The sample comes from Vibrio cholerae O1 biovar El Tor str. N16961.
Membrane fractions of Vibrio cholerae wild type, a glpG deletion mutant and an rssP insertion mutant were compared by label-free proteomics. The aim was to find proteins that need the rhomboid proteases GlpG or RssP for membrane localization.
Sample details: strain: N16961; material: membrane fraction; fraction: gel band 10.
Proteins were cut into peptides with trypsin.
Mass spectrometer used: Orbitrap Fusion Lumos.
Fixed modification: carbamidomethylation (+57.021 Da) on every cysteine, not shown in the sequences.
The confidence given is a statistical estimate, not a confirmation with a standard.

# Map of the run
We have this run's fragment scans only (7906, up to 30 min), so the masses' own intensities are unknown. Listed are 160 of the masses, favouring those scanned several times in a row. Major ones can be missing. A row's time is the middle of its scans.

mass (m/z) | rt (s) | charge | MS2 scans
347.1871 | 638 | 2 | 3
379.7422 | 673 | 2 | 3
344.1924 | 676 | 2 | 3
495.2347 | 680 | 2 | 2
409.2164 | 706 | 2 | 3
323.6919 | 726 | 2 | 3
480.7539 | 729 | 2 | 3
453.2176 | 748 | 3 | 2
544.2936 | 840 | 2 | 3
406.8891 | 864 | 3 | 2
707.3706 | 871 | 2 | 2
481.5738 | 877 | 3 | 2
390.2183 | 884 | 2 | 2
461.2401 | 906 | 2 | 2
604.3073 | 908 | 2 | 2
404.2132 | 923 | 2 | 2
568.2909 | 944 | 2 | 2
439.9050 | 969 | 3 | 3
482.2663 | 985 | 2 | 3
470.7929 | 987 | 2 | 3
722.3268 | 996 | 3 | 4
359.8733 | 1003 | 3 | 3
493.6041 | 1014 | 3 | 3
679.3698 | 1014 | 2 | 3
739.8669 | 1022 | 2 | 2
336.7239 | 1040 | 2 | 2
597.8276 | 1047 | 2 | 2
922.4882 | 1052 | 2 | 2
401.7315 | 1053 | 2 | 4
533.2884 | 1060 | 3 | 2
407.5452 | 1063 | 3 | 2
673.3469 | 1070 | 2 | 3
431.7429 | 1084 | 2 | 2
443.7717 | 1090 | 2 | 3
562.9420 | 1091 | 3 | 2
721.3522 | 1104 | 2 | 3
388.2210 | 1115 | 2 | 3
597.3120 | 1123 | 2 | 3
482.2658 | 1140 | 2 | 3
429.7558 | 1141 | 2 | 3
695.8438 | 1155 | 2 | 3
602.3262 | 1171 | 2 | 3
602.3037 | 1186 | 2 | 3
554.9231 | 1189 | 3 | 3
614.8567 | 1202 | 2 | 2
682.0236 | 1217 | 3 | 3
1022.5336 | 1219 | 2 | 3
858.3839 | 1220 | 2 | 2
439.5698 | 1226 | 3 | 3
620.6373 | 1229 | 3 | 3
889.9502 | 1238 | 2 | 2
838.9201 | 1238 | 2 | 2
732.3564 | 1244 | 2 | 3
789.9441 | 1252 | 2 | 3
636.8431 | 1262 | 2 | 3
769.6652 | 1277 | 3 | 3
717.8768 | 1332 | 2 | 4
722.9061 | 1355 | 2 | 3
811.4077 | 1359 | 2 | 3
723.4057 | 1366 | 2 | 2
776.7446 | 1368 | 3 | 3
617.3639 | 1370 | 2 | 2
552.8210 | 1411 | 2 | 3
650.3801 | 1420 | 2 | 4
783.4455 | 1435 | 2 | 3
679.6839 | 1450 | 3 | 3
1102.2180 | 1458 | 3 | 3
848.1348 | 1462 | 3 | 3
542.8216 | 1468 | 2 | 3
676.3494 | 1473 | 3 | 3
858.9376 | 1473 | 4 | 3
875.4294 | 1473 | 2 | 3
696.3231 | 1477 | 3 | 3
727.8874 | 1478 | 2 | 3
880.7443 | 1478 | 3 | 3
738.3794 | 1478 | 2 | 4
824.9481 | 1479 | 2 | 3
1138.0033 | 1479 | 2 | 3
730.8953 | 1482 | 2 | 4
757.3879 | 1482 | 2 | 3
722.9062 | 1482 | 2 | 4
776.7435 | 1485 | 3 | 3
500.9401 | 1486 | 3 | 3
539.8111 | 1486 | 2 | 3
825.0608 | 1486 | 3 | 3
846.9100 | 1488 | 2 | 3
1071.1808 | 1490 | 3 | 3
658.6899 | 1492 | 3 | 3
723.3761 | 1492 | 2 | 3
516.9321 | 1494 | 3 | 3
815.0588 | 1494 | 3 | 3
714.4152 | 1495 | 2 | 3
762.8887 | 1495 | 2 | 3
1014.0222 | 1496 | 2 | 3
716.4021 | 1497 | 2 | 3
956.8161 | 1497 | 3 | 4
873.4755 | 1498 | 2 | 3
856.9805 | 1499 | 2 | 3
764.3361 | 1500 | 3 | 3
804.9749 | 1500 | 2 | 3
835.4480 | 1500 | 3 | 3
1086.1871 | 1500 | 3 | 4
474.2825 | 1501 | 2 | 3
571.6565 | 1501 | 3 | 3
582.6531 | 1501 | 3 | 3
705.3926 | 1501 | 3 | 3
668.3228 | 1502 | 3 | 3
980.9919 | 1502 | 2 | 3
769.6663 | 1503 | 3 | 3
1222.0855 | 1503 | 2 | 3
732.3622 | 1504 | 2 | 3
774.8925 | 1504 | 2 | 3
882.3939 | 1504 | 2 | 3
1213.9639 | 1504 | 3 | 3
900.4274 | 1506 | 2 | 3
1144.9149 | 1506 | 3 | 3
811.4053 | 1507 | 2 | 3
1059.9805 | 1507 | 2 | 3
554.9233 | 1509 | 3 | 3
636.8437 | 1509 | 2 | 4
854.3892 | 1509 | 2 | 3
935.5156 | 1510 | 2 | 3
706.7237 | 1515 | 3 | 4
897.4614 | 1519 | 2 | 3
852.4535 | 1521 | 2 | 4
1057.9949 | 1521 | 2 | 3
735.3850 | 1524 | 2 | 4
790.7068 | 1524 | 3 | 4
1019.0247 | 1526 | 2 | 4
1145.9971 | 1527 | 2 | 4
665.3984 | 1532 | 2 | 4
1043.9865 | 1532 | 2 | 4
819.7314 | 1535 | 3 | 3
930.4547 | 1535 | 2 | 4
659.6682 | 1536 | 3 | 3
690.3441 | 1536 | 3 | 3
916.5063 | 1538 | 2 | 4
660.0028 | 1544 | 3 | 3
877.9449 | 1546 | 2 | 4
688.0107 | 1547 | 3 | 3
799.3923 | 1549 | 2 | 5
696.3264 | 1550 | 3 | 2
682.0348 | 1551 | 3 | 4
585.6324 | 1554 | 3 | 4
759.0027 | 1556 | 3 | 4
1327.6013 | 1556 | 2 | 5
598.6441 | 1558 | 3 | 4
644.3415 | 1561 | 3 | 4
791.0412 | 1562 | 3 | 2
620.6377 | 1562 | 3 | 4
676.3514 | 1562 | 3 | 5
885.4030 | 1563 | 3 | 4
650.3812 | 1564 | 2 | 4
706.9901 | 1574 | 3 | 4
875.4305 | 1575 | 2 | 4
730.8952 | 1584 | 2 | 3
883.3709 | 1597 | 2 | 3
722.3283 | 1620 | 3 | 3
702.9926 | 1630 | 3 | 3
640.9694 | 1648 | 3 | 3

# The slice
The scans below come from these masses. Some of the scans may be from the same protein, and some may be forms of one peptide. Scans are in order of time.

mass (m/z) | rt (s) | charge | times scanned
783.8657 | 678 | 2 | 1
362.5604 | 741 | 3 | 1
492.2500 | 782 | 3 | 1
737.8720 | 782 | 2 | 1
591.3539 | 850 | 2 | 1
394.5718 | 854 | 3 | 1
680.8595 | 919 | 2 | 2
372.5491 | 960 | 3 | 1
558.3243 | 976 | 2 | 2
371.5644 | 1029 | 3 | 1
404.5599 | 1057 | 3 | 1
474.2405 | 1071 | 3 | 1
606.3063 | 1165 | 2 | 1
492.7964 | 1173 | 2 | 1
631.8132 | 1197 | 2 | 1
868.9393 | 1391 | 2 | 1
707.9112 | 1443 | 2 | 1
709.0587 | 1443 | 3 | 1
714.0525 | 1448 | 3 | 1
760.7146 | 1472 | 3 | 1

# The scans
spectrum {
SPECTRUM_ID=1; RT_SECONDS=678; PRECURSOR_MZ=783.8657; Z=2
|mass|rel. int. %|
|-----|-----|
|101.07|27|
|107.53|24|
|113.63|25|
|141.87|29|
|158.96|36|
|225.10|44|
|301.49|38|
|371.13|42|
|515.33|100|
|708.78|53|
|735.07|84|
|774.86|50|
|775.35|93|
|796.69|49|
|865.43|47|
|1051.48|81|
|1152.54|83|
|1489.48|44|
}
Peak labels: {"775.35": "parent-17^2+", "1152.54": "y11", "1051.48": "y10", "774.86": "parent-18^2+", "865.43": "y8", "225.10": "b2-18", "101.07": "a1"}
Top hit: QNATTGETETNATTK
Confidence: 0.60
Close rivals: n/a

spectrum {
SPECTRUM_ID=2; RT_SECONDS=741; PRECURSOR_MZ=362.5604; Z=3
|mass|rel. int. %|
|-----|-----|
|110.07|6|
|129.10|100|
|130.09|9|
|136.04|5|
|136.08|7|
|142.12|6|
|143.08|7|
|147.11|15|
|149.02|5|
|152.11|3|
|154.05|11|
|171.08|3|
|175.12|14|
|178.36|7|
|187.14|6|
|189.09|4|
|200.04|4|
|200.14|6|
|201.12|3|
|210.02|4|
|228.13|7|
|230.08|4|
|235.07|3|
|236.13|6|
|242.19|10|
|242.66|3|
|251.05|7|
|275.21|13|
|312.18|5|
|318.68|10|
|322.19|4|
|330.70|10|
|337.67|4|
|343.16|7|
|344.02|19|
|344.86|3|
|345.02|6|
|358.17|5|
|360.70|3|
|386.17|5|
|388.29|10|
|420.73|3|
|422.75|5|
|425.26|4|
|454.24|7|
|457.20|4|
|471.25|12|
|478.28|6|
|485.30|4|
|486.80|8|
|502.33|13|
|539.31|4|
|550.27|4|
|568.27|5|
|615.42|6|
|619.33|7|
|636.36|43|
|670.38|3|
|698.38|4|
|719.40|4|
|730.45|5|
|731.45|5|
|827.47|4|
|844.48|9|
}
Peak labels: {"129.10": "y1-18", "147.11": "y1", "275.21": "y2", "502.33": "y4", "471.25": "b5", "388.29": "y3", "130.09": "y1-17", "454.24": "b5-17", "615.42": "y5", "485.30": "y4-17", "698.38": "b7"}
Top hit: GSNLVLNLKK
Confidence: 0.85
Close rivals: n/a

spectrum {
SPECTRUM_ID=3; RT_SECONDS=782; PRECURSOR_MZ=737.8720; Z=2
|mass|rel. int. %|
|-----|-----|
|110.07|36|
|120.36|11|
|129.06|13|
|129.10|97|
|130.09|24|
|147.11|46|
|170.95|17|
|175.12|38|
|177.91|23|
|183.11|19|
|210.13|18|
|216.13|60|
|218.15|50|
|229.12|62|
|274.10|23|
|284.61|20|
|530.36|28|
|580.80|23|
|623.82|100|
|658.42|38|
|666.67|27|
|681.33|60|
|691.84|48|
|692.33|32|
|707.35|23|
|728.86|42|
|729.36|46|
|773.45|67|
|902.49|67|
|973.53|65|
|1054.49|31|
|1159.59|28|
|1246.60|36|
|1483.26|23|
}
Peak labels: {"623.82": "y12^2+", "129.10": "y1-18", "902.49": "y8", "773.45": "y7", "973.53": "y9", "229.12": "b2", "681.33": "y13^2+", "218.15": "y2", "147.11": "y1", "729.36": "parent-17^2+", "728.86": "parent-18^2+", "658.42": "y6", "530.36": "y5", "1159.59": "y11", "130.09": "y1-17", "274.10": "internal SGE"}
Top hit: LDSGEAEDQKALAK
Confidence: 0.99
Close rivals: n/a

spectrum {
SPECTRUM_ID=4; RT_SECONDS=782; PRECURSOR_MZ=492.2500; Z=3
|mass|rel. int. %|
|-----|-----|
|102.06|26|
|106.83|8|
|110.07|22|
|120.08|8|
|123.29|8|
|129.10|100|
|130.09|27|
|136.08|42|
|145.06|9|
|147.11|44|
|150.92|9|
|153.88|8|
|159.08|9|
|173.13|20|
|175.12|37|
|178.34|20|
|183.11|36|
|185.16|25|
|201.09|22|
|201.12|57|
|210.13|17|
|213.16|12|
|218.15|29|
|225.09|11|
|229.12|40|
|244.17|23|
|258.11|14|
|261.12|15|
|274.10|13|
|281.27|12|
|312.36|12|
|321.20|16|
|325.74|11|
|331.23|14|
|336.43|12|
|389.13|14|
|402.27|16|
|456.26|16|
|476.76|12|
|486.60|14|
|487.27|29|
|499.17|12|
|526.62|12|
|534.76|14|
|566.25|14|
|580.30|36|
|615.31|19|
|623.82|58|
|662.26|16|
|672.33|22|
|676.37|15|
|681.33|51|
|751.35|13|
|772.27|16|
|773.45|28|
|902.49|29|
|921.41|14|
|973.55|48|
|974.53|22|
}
The same neutral mass as scan 3, at another charge and at about the same time. Shared peaks include scan 3's b2, y1, y2, y7, y8, y9, y12^2+ and y13^2+.
Peak labels: {"129.10": "y1-18", "623.82": "y12^2+", "201.12": "a2", "681.33": "y13^2+", "973.55": "y9", "147.11": "y1", "229.12": "b2", "580.30": "y11^2+", "487.27": "y9^2+", "218.15": "y2", "902.49": "y8", "773.45": "y7", "130.09": "y1-17", "102.06": "imm. E", "201.09": "internal EA", "672.33": "y13-18^2+", "615.31": "y12-17^2+", "321.20": "y6-17^2+", "402.27": "y4", "258.11": "internal GEA", "331.23": "y3", "274.10": "internal SGE", "145.06": "internal SG"}
Top hit: LDSGEAEDQKALAK
Confidence: 0.99
Close rivals: n/a

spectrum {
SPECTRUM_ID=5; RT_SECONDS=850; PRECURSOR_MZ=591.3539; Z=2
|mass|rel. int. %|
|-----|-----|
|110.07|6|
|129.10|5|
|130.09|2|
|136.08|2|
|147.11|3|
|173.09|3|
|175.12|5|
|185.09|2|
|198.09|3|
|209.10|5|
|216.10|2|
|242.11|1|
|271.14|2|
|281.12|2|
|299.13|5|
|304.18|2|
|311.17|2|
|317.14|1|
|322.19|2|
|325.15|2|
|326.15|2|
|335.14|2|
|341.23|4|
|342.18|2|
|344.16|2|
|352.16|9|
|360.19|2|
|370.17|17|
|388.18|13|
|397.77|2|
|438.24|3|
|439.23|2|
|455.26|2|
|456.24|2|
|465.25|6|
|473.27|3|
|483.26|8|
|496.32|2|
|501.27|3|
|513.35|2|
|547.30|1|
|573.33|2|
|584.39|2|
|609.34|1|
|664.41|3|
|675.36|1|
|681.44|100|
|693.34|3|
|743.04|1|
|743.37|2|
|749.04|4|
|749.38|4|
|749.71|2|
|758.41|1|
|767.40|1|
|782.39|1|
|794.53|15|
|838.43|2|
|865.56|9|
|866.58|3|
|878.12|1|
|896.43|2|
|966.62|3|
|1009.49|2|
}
Peak labels: {"681.44": "y6", "370.17": "b5-18", "794.53": "y7", "388.18": "b5", "865.56": "y8", "483.26": "b6-18", "175.12": "y1", "299.13": "b4-18", "341.23": "y6^2+", "198.09": "b3-18", "473.27": "a6", "501.27": "b6", "173.09": "internal TA", "664.41": "y6-17", "513.35": "y4", "397.77": "y7^2+", "360.19": "a5", "216.10": "b3", "584.39": "y5", "496.32": "y4-17", "317.14": "b4"}
Top hit: GGTTAIPAPIKR
Confidence: 0.99
Close rivals: n/a

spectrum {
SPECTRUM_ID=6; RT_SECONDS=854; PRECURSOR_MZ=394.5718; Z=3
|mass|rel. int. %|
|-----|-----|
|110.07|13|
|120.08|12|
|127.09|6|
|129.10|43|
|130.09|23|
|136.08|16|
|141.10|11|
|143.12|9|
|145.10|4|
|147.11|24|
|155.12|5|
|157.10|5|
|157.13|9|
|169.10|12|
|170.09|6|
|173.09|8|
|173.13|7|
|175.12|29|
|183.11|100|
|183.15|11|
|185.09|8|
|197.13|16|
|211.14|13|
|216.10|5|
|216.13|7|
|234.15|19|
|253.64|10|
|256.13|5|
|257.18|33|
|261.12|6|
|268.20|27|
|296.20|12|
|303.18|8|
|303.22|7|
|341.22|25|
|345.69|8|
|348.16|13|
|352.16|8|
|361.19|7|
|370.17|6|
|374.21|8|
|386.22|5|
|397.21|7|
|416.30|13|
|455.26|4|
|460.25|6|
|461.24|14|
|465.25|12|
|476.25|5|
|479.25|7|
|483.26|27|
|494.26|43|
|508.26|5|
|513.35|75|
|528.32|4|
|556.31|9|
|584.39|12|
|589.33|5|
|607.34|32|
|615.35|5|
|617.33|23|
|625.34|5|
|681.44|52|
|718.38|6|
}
The same neutral mass as scan 5, at another charge and at about the same time. Recurring here: that scan's b3, y1, y4, y5, y6 and y6^2+.
Peak labels: {"513.35": "y4", "681.44": "y6", "257.18": "y4^2+", "175.12": "y1", "483.26": "b6-18", "341.22": "y6^2+", "416.30": "y3", "584.39": "y5", "303.22": "y2", "370.17": "b5-18", "216.10": "b3"}
Top hit: GGTTAIPAPIKR
Confidence: 0.99
Close rivals: n/a

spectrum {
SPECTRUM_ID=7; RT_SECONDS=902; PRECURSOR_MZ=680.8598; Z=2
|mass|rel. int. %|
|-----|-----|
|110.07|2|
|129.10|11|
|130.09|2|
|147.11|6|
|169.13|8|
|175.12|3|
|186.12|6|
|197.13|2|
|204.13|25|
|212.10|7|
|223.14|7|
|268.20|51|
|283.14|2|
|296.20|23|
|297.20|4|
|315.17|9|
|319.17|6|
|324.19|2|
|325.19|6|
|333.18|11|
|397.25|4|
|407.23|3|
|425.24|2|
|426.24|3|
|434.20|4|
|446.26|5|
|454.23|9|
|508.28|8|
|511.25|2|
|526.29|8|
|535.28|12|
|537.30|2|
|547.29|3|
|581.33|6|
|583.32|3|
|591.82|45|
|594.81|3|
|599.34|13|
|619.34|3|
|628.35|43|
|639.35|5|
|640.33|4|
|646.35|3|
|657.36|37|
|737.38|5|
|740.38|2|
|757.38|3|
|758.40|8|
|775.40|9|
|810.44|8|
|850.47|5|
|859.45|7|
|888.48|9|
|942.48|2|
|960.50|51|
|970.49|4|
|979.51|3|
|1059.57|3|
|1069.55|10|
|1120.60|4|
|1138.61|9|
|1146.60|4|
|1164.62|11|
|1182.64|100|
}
Peak labels: {"628.35": "y6-18", "888.48": "y8", "315.17": "y6-17^2+", "775.40": "y7", "319.17": "y3", "434.20": "y4", "646.35": "y6", "547.29": "y5", "594.81": "y11^2+", "175.12": "y1", "757.38": "y7-18", "537.30": "y10^2+"}
Top hit: TADGKIEVLDGSR
Confidence: 0.90
Close rivals: n/a

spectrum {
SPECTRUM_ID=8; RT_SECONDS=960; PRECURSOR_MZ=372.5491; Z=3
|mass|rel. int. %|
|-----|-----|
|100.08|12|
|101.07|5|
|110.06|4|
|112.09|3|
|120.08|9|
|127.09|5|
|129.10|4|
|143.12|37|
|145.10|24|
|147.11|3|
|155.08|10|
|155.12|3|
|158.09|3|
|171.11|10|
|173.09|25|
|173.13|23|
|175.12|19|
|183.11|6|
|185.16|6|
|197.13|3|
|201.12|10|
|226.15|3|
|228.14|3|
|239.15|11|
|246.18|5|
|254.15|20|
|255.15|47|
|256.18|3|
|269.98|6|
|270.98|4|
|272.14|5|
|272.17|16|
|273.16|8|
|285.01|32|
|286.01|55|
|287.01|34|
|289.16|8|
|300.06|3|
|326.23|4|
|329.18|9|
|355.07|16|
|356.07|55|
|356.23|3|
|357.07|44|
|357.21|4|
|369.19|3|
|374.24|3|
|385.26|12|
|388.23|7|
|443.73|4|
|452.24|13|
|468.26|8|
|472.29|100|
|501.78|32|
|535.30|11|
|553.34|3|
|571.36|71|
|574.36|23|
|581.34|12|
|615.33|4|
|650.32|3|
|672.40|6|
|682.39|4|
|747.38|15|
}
Peak labels: {"501.78": "y8^2+", "175.12": "y1", "747.38": "y6", "452.24": "y7^2+", "581.34": "b5", "535.30": "y4", "120.08": "imm. F", "289.16": "y2", "388.23": "y3", "185.16": "a2", "272.14": "y2-17", "443.73": "y7-17^2+", "112.09": "imm. R-17", "553.34": "a5", "158.09": "y1-17", "650.32": "y5"}
Top hit: LVRPDFVNR
Confidence: 0.99
Close rivals: n/a

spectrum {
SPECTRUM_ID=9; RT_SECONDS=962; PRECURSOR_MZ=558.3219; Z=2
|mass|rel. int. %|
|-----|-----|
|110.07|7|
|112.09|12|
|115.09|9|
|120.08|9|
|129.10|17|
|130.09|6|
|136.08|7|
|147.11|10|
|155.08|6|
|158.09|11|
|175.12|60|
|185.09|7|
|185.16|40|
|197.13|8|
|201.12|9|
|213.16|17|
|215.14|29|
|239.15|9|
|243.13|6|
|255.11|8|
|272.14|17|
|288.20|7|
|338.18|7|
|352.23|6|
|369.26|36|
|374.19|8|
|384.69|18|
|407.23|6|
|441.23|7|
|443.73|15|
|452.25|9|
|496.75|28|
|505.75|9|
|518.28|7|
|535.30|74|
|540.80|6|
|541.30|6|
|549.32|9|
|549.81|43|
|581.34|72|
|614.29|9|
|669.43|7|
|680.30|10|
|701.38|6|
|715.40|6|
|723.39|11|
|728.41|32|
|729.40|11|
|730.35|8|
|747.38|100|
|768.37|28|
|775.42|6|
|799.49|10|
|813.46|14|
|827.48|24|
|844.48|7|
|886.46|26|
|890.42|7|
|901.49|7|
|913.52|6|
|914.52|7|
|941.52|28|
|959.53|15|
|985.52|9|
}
The same neutral mass as scan 8, at another charge and at about the same time. Recurring here: scan 8's b5, y1, y4, y6 and y7^2+.
Peak labels: {"747.38": "y6", "535.30": "y4", "581.34": "b5", "175.12": "y1", "549.81": "parent-17^2+", "185.16": "a2", "369.26": "b3", "728.41": "b6", "941.52": "b8", "886.46": "y7-17", "827.48": "b7", "213.16": "b2", "272.14": "y2-17", "443.73": "y7-17^2+", "112.09": "imm. R-17", "158.09": "y1-17", "799.49": "a7", "120.08": "imm. F", "985.52": "y8-17", "452.25": "y7^2+", "730.35": "y6-17", "374.19": "y6^2+", "352.23": "b3-17"}
Top hit: LVRPDFVNR
Confidence: 0.99
Close rivals: n/a

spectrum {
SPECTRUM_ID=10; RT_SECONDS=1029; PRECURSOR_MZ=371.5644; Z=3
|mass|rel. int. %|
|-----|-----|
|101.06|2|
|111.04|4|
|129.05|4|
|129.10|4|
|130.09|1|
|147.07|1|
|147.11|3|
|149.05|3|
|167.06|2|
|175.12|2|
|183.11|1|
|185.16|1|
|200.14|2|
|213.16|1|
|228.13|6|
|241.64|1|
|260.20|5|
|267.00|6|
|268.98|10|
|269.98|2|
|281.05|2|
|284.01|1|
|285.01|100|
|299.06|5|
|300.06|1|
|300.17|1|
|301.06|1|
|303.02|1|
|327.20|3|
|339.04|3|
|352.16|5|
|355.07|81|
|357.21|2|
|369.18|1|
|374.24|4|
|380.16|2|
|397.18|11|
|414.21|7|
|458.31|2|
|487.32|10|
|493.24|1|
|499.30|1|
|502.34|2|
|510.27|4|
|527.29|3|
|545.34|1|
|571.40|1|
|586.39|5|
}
Peak labels: {"397.18": "b4-17", "487.32": "y4", "414.21": "b4", "586.39": "y5", "260.20": "y2", "129.10": "y1-18", "374.24": "y3", "510.27": "b5-17", "527.29": "b5", "147.11": "y1", "357.21": "y3-17", "499.30": "a5", "130.09": "y1-17", "300.17": "b3"}
Top hit: KGNNLVLNLK
Confidence: 0.99
Close rivals: n/a

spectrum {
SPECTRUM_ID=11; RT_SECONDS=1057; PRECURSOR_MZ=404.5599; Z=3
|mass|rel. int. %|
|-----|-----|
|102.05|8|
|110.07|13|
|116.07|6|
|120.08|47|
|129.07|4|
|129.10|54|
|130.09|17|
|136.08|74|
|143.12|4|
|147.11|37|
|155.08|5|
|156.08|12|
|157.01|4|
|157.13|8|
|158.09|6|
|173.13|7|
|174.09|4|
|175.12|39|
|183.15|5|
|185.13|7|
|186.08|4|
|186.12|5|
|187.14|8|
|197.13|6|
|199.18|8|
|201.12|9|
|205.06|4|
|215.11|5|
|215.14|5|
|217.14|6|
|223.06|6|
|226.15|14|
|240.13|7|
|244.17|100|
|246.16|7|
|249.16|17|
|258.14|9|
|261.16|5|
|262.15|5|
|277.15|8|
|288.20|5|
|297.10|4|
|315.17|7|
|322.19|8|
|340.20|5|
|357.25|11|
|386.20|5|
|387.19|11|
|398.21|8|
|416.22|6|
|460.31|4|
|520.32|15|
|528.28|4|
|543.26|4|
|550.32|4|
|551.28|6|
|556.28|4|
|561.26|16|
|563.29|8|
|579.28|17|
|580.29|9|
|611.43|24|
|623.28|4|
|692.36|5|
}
Peak labels: {"244.17": "y2", "136.08": "imm. Y", "129.10": "y1-18", "147.11": "y1", "249.16": "internal YL-28", "579.28": "b5", "130.09": "y1-17", "561.26": "b5-18", "520.32": "y4", "226.15": "y2-18", "357.25": "y3", "258.14": "b2", "398.21": "b4-18", "102.05": "imm. E", "277.15": "internal YL", "315.17": "b3", "240.13": "b2-18", "551.28": "a5", "416.22": "b4", "692.36": "b6"}
Top hit: KEGTYLYIPK
Confidence: 0.99
Close rivals: n/a

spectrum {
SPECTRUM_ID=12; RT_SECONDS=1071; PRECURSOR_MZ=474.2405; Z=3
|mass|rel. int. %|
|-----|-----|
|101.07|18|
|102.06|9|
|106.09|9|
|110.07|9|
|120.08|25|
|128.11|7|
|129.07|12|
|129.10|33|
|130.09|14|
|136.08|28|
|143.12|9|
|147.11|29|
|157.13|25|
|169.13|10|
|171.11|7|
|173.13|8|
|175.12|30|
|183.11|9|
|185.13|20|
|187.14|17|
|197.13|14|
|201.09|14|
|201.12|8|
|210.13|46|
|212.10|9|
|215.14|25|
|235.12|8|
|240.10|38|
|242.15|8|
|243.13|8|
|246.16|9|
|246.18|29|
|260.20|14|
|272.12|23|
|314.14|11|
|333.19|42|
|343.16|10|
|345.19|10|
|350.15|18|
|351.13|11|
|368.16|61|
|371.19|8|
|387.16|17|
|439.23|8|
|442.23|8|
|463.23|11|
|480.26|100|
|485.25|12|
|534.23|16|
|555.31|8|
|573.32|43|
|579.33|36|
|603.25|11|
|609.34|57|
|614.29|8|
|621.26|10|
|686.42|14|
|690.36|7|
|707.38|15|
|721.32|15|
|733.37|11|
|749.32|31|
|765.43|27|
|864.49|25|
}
Peak labels: {"573.32": "y5", "129.10": "y1-18", "749.32": "b6", "147.11": "y1", "120.08": "imm. F", "101.07": "imm. Q", "387.16": "b3", "534.23": "b4", "721.32": "a6", "260.20": "y2", "130.09": "y1-17", "603.25": "b5-18", "621.26": "b5", "555.31": "y5-18"}
Top hit: RDDFSQVPDTLK
Confidence: 0.99
Close rivals: n/a

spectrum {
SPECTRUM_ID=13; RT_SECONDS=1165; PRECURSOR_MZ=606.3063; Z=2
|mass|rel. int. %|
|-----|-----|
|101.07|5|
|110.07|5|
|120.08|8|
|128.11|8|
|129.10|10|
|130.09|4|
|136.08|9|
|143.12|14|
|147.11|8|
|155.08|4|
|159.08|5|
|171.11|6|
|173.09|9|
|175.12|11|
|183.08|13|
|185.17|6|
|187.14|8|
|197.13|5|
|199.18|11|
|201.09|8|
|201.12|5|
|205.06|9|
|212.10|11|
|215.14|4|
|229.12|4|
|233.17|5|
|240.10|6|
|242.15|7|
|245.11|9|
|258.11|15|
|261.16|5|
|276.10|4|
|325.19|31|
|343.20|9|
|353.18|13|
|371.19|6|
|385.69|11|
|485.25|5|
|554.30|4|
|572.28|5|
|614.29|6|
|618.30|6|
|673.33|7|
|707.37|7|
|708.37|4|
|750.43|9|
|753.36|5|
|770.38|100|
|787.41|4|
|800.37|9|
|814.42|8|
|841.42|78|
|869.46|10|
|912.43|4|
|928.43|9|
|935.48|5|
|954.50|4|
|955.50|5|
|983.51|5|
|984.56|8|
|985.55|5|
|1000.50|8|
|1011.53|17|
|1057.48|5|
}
Peak labels: {"770.38": "y6", "841.42": "y7", "1011.53": "y9", "258.11": "b3", "143.12": "internal GI-28", "353.18": "b4-18", "183.08": "b2-18", "175.12": "y1", "385.69": "y6^2+", "136.08": "imm. Y", "343.20": "a4", "173.09": "a2", "120.08": "imm. F", "201.09": "b2", "242.15": "internal AGI", "673.33": "y5", "171.11": "internal GI", "240.10": "b3-18", "371.19": "b4", "485.25": "y3", "753.36": "y6-17", "572.28": "y4", "954.50": "y8"}
Top hit: EAGIAPTSFYR
Confidence: 0.99
Close rivals: n/a

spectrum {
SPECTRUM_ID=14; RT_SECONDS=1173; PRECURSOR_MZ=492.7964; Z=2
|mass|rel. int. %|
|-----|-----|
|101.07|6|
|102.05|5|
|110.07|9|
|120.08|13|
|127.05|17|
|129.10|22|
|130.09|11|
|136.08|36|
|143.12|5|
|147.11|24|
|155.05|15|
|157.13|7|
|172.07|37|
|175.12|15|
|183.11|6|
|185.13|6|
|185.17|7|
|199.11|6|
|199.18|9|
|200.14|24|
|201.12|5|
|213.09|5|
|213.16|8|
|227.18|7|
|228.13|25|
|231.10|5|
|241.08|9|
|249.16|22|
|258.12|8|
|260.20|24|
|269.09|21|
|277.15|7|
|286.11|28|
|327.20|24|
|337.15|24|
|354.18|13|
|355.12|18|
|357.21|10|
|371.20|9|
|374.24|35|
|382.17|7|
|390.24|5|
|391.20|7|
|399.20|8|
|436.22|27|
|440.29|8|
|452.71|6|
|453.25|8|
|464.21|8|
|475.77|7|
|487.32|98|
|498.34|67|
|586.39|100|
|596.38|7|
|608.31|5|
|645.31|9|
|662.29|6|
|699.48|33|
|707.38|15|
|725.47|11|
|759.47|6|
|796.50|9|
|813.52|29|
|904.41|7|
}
Compared with scan 10, this peptide measures about 128.09 Da lighter. Recurring here: scan 10's y1, y2, y3, y4 and y5. Moved by the same mass: scan 10's b3 to 172.07 (b2 here), b4 to 286.11 (b3 here), b5 to 399.20 (b4 here).
Peak labels: {"586.39": "y5", "487.32": "y4", "172.07": "b2", "374.24": "y3", "699.48": "y6", "813.52": "y7", "286.11": "b3", "228.13": "internal NL", "260.20": "y2", "327.20": "internal NLV", "200.14": "internal NL-28", "147.11": "y1", "129.10": "y1-18", "269.09": "b3-17", "155.05": "b2-17", "707.38": "b7-18", "130.09": "y1-17", "357.21": "y3-17", "371.20": "a4", "796.50": "y7-17", "258.12": "a3", "213.16": "internal LV", "399.20": "b4", "440.29": "internal NLVL", "382.17": "b4-17", "185.17": "internal LV-28"}
Top hit: GNNLVLNLK
Confidence: 0.99
Close rivals: n/a

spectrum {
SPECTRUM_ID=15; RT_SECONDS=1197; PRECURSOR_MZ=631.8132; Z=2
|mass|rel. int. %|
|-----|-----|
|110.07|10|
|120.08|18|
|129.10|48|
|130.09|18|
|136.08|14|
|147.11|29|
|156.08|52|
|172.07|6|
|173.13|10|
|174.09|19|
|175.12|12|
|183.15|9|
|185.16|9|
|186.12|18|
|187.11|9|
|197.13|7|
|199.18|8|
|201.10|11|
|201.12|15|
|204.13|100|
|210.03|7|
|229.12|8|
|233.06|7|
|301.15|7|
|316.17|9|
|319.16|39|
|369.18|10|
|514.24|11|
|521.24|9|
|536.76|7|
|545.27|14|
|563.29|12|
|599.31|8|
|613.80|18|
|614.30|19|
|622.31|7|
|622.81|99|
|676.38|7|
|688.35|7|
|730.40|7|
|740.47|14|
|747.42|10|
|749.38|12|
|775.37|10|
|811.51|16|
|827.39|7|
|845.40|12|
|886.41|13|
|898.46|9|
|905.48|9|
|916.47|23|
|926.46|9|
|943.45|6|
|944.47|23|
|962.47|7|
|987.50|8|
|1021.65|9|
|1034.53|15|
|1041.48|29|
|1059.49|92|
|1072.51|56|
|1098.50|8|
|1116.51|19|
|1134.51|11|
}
Peak labels: nothing assigned
Top hit: unknown

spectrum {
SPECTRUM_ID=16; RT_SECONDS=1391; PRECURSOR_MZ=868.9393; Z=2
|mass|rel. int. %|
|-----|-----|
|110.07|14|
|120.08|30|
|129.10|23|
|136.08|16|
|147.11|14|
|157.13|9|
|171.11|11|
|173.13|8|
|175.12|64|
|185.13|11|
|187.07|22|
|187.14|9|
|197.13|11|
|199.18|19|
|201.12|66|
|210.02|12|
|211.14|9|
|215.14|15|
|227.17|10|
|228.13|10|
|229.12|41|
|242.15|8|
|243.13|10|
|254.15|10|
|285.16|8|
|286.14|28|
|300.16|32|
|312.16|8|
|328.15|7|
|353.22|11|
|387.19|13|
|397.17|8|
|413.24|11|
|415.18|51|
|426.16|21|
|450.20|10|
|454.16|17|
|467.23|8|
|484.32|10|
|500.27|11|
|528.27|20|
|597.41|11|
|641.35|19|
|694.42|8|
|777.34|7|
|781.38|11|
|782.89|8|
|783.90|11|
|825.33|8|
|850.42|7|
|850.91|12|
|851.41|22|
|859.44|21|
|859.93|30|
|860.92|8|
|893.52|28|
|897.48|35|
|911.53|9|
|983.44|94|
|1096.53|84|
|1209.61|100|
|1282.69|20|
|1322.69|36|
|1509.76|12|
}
Peak labels: {"1209.61": "y10", "983.44": "y8", "1096.53": "y9", "201.12": "a2", "175.12": "y1", "415.18": "b4", "229.12": "b2", "1322.69": "y11", "300.16": "internal IGE", "859.93": "parent-18^2+", "286.14": "b3", "187.07": "internal GE", "528.27": "b5", "641.35": "b6", "199.18": "internal IL-28", "136.08": "imm. Y", "215.14": "internal EI-28", "387.19": "a4", "500.27": "a5", "781.38": "y6", "171.11": "internal IG", "413.24": "internal IGEI", "450.20": "y3-17", "243.13": "internal EI", "227.17": "internal IL", "397.17": "b4-18", "467.23": "y3"}
Top hit: DIGEILIDSNSIYER
Confidence: 0.99
Close rivals: n/a

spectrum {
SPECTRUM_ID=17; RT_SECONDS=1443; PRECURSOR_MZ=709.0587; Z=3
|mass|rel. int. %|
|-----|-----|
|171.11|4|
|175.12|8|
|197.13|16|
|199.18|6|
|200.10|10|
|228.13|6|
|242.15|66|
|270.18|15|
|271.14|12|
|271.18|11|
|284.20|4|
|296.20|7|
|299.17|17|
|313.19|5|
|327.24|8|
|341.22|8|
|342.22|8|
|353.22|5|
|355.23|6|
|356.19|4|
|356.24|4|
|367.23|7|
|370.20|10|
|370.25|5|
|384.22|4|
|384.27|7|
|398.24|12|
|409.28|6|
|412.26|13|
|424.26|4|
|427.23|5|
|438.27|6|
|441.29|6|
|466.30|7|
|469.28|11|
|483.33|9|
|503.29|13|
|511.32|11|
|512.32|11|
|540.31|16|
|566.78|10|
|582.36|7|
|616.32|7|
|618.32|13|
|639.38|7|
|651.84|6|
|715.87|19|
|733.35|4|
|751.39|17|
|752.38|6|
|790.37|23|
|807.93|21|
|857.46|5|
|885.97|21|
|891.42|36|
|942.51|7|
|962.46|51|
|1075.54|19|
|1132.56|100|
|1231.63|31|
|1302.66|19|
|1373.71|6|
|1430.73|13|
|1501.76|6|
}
Peak labels: {"1132.56": "y11", "242.15": "b3", "962.46": "y9", "891.42": "y8", "1231.63": "y12", "790.37": "y7", "807.93": "y17^2+", "885.97": "y19^2+", "1075.54": "y10", "1302.66": "y13", "715.87": "y15^2+", "299.17": "internal GAAV", "751.39": "y16^2+", "270.18": "internal LGV", "618.32": "y5", "1430.73": "y15", "412.26": "b5", "503.29": "y4", "271.14": "internal AGAA", "511.32": "b6", "200.10": "internal AGA", "566.78": "y11^2+", "483.33": "a6", "341.22": "internal GVLA", "175.12": "y1", "616.32": "y12^2+", "942.51": "y20^2+", "651.84": "y13^2+", "228.13": "internal AVG", "1501.76": "y16", "1373.71": "y14", "857.46": "y18^2+", "313.19": "internal LAGA", "733.35": "y6", "284.20": "internal LLG", "171.11": "internal LG"}
Top hit: GALLGVLAGAAVGLATGDDAKER
Confidence: 0.99
Close rivals: n/a

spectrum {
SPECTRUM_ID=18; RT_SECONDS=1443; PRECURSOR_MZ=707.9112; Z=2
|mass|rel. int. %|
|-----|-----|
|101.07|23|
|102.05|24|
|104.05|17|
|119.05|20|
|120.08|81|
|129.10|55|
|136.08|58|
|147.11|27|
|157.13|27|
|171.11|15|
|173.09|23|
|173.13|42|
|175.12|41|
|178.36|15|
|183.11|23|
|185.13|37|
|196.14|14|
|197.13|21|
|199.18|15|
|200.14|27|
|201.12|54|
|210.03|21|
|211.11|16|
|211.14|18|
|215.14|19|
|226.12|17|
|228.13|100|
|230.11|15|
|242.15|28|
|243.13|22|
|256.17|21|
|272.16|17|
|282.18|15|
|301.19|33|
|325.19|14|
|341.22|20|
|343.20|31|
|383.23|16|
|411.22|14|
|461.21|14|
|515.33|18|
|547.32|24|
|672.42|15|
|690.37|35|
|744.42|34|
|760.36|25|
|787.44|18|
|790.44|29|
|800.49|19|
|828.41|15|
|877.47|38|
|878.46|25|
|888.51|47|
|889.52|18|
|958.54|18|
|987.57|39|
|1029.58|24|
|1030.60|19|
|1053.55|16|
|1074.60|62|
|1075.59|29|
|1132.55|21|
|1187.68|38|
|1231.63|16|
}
Peak labels: {"228.13": "b2", "1074.60": "y10", "129.10": "y1-18", "201.12": "y2-17", "888.51": "y8", "987.57": "y9", "1187.68": "y11", "200.14": "a2", "147.11": "y1", "341.22": "b3", "211.11": "b2-17", "672.42": "y6", "411.22": "b4-17"}
Top hit: LNLSVTDLLDIAK
Confidence: 0.99
Close rivals: n/a
Likely co-fragmented peptide: IAAEM[Oxidation]VDSM[Oxidation]MMSGSVSAITR/3 at m/z 706.99, with y1 175.12, b2 185.13, b3 256.17, y5 547.32, y8 790.44, y9 877.47

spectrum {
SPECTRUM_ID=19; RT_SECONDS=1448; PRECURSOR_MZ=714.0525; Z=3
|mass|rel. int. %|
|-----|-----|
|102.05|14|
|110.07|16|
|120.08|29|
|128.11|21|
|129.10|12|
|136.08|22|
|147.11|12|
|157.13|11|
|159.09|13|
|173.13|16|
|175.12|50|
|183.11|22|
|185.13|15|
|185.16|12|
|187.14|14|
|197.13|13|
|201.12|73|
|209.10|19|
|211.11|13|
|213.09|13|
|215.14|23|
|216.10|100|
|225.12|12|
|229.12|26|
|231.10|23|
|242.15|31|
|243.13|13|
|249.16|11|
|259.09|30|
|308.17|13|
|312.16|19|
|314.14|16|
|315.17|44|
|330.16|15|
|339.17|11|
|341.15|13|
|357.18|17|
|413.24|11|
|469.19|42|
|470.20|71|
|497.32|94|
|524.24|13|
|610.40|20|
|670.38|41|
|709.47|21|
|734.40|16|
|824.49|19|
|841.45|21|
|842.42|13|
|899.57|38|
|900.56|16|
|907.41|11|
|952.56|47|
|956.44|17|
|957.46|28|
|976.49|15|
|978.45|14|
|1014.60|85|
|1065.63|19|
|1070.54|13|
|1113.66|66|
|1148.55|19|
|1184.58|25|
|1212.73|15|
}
Peak labels: {"497.32": "y4", "201.12": "a2", "175.12": "y1", "952.56": "y8", "229.12": "b2", "709.47": "y6", "610.40": "y5", "824.49": "y7", "1065.63": "y9", "312.16": "b3-18", "357.18": "internal IQD", "734.40": "y12^2+", "330.16": "b3", "102.05": "a1", "211.11": "b2-18", "159.09": "imm. W", "249.16": "y4^2+"}
Top hit: EVTETIESWIQDVLPPKR
Confidence: 0.90
Close rivals: n/a
Likely co-fragmented peptide: TNVVDGQLTIIVR/2 at m/z 714.41, with b2 216.10, b3 315.17, y8 899.57, y9 1014.60, y10 1113.66, y11 1212.73

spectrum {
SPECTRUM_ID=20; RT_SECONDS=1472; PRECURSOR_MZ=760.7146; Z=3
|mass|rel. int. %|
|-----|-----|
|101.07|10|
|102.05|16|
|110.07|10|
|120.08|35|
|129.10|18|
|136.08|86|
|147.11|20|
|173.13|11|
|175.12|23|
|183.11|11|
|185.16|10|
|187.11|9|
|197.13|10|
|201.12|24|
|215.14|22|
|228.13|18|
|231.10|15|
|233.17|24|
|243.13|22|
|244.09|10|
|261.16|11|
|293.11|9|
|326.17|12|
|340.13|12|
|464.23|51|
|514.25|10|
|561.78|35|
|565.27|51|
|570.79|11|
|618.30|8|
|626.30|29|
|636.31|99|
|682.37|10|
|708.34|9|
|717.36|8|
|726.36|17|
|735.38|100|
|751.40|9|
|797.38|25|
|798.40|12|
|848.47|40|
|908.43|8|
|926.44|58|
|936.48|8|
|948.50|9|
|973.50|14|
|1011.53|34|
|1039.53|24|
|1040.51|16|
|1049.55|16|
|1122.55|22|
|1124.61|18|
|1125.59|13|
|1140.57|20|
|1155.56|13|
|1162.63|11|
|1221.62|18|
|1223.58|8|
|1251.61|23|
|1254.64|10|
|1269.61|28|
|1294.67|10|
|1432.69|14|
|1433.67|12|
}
Peak labels: {"735.38": "y7", "636.31": "y6", "136.08": "imm. Y", "926.44": "b8", "565.27": "y5", "464.23": "y4", "848.47": "y8", "120.08": "imm. F", "561.78": "b10-18^2+", "1011.53": "y9", "626.30": "b11-18^2+", "1269.61": "b11", "1039.53": "b9", "175.12": "y1", "1251.61": "b11-18", "215.14": "a2", "1122.55": "b10-18", "243.13": "b2", "1140.57": "b10", "726.36": "b6", "102.05": "a1", "231.10": "internal TE", "1432.69": "b12", "570.79": "b10^2+", "110.07": "imm. H", "101.07": "imm. Q", "708.34": "b6-18", "293.11": "internal EY", "908.43": "b8-18", "717.36": "y7-18", "618.30": "y6-18"}
Top hit: EIQHFAAELTEYLVATGMTR
Confidence: 0.99
Close rivals: n/a

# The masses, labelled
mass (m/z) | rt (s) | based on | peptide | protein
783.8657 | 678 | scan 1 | QNATTGETETNATTK (uncertain) | Lipoprotein, putative (Q9KSR1), if the peptide is right
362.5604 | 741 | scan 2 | GSNLVLNLKK | a variant or close relative of ParB family protein (Q9KKJ3)
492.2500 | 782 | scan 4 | LDSGEAEDQKALAK | ParB family protein (Q9KKJ3)
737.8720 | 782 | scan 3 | LDSGEAEDQKALAK | ParB family protein (Q9KKJ3)
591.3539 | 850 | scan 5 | GGTTAIPAPIKR | HTH cro/C1-type domain-containing protein (Q9KKZ2)
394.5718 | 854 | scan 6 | GGTTAIPAPIKR | HTH cro/C1-type domain-containing protein (Q9KKZ2)
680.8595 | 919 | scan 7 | TADGKIEVLDGSR | ParB family protein (Q9KKJ3)
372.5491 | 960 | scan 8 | LVRPDFVNR | rne
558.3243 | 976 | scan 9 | LVRPDFVNR | rne
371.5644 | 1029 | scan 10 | KGNNLVLNLK | ParB family protein (Q9KKJ3)
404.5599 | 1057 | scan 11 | KEGTYLYIPK | VC_1957 (or a close relative)
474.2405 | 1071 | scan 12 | RDDFSQVPDTLK | VC_1957 (or a close relative)
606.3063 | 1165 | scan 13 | EAGIAPTSFYR | Transcriptional regulator, TetR family (Q9KVJ2)
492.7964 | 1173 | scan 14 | GNNLVLNLK | ParB family protein (Q9KKJ3)
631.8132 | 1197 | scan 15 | no label | -
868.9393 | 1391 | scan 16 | DIGEILIDSNSIYER | rne
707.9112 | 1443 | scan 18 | LNLSVTDLLDIAK | HTH cro/C1-type domain-containing protein (Q9KKZ2)
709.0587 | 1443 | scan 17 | GALLGVLAGAAVGLATGDDAKER | Lipoprotein, putative (Q9KSR1)
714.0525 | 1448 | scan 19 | EVTETIESWIQDVLPPKR | ParB family protein (Q9KKJ3)
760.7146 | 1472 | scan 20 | EIQHFAAELTEYLVATGMTR | Transcriptional regulator, TetR family (Q9KVJ2)

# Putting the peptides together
- Scans 2, 3, 4, 7, 10, 14 and 19: 6 peptides of ParB family protein (VC_A1114, Q9KKJ3) or of its close relatives.
- Scans 5, 6 and 18: 2 peptides of HTH cro/C1-type domain-containing protein (VC_A0958, Q9KKZ2). These scans cover residues 164-176 and 450-461 of its 505 residues.
- Scans 8, 9 and 16: 2 peptides of Ribonuclease E (rne, Q9KQG8). These scans cover residues 225-239 and 246-254 of its 1052 residues.
- Scans 11 and 12: 2 peptides of YcgL domain-containing protein VC_1957 (VC_1957, Q9KQP1). These scans cover residues 11-32 of its 92 residues. Each could also come from a close relative.
- Scans 13 and 20: 2 peptides of Transcriptional regulator, TetR family (VC_0152, Q9KVJ2). These scans cover residues 43-53 and 130-149 of its 213 residues.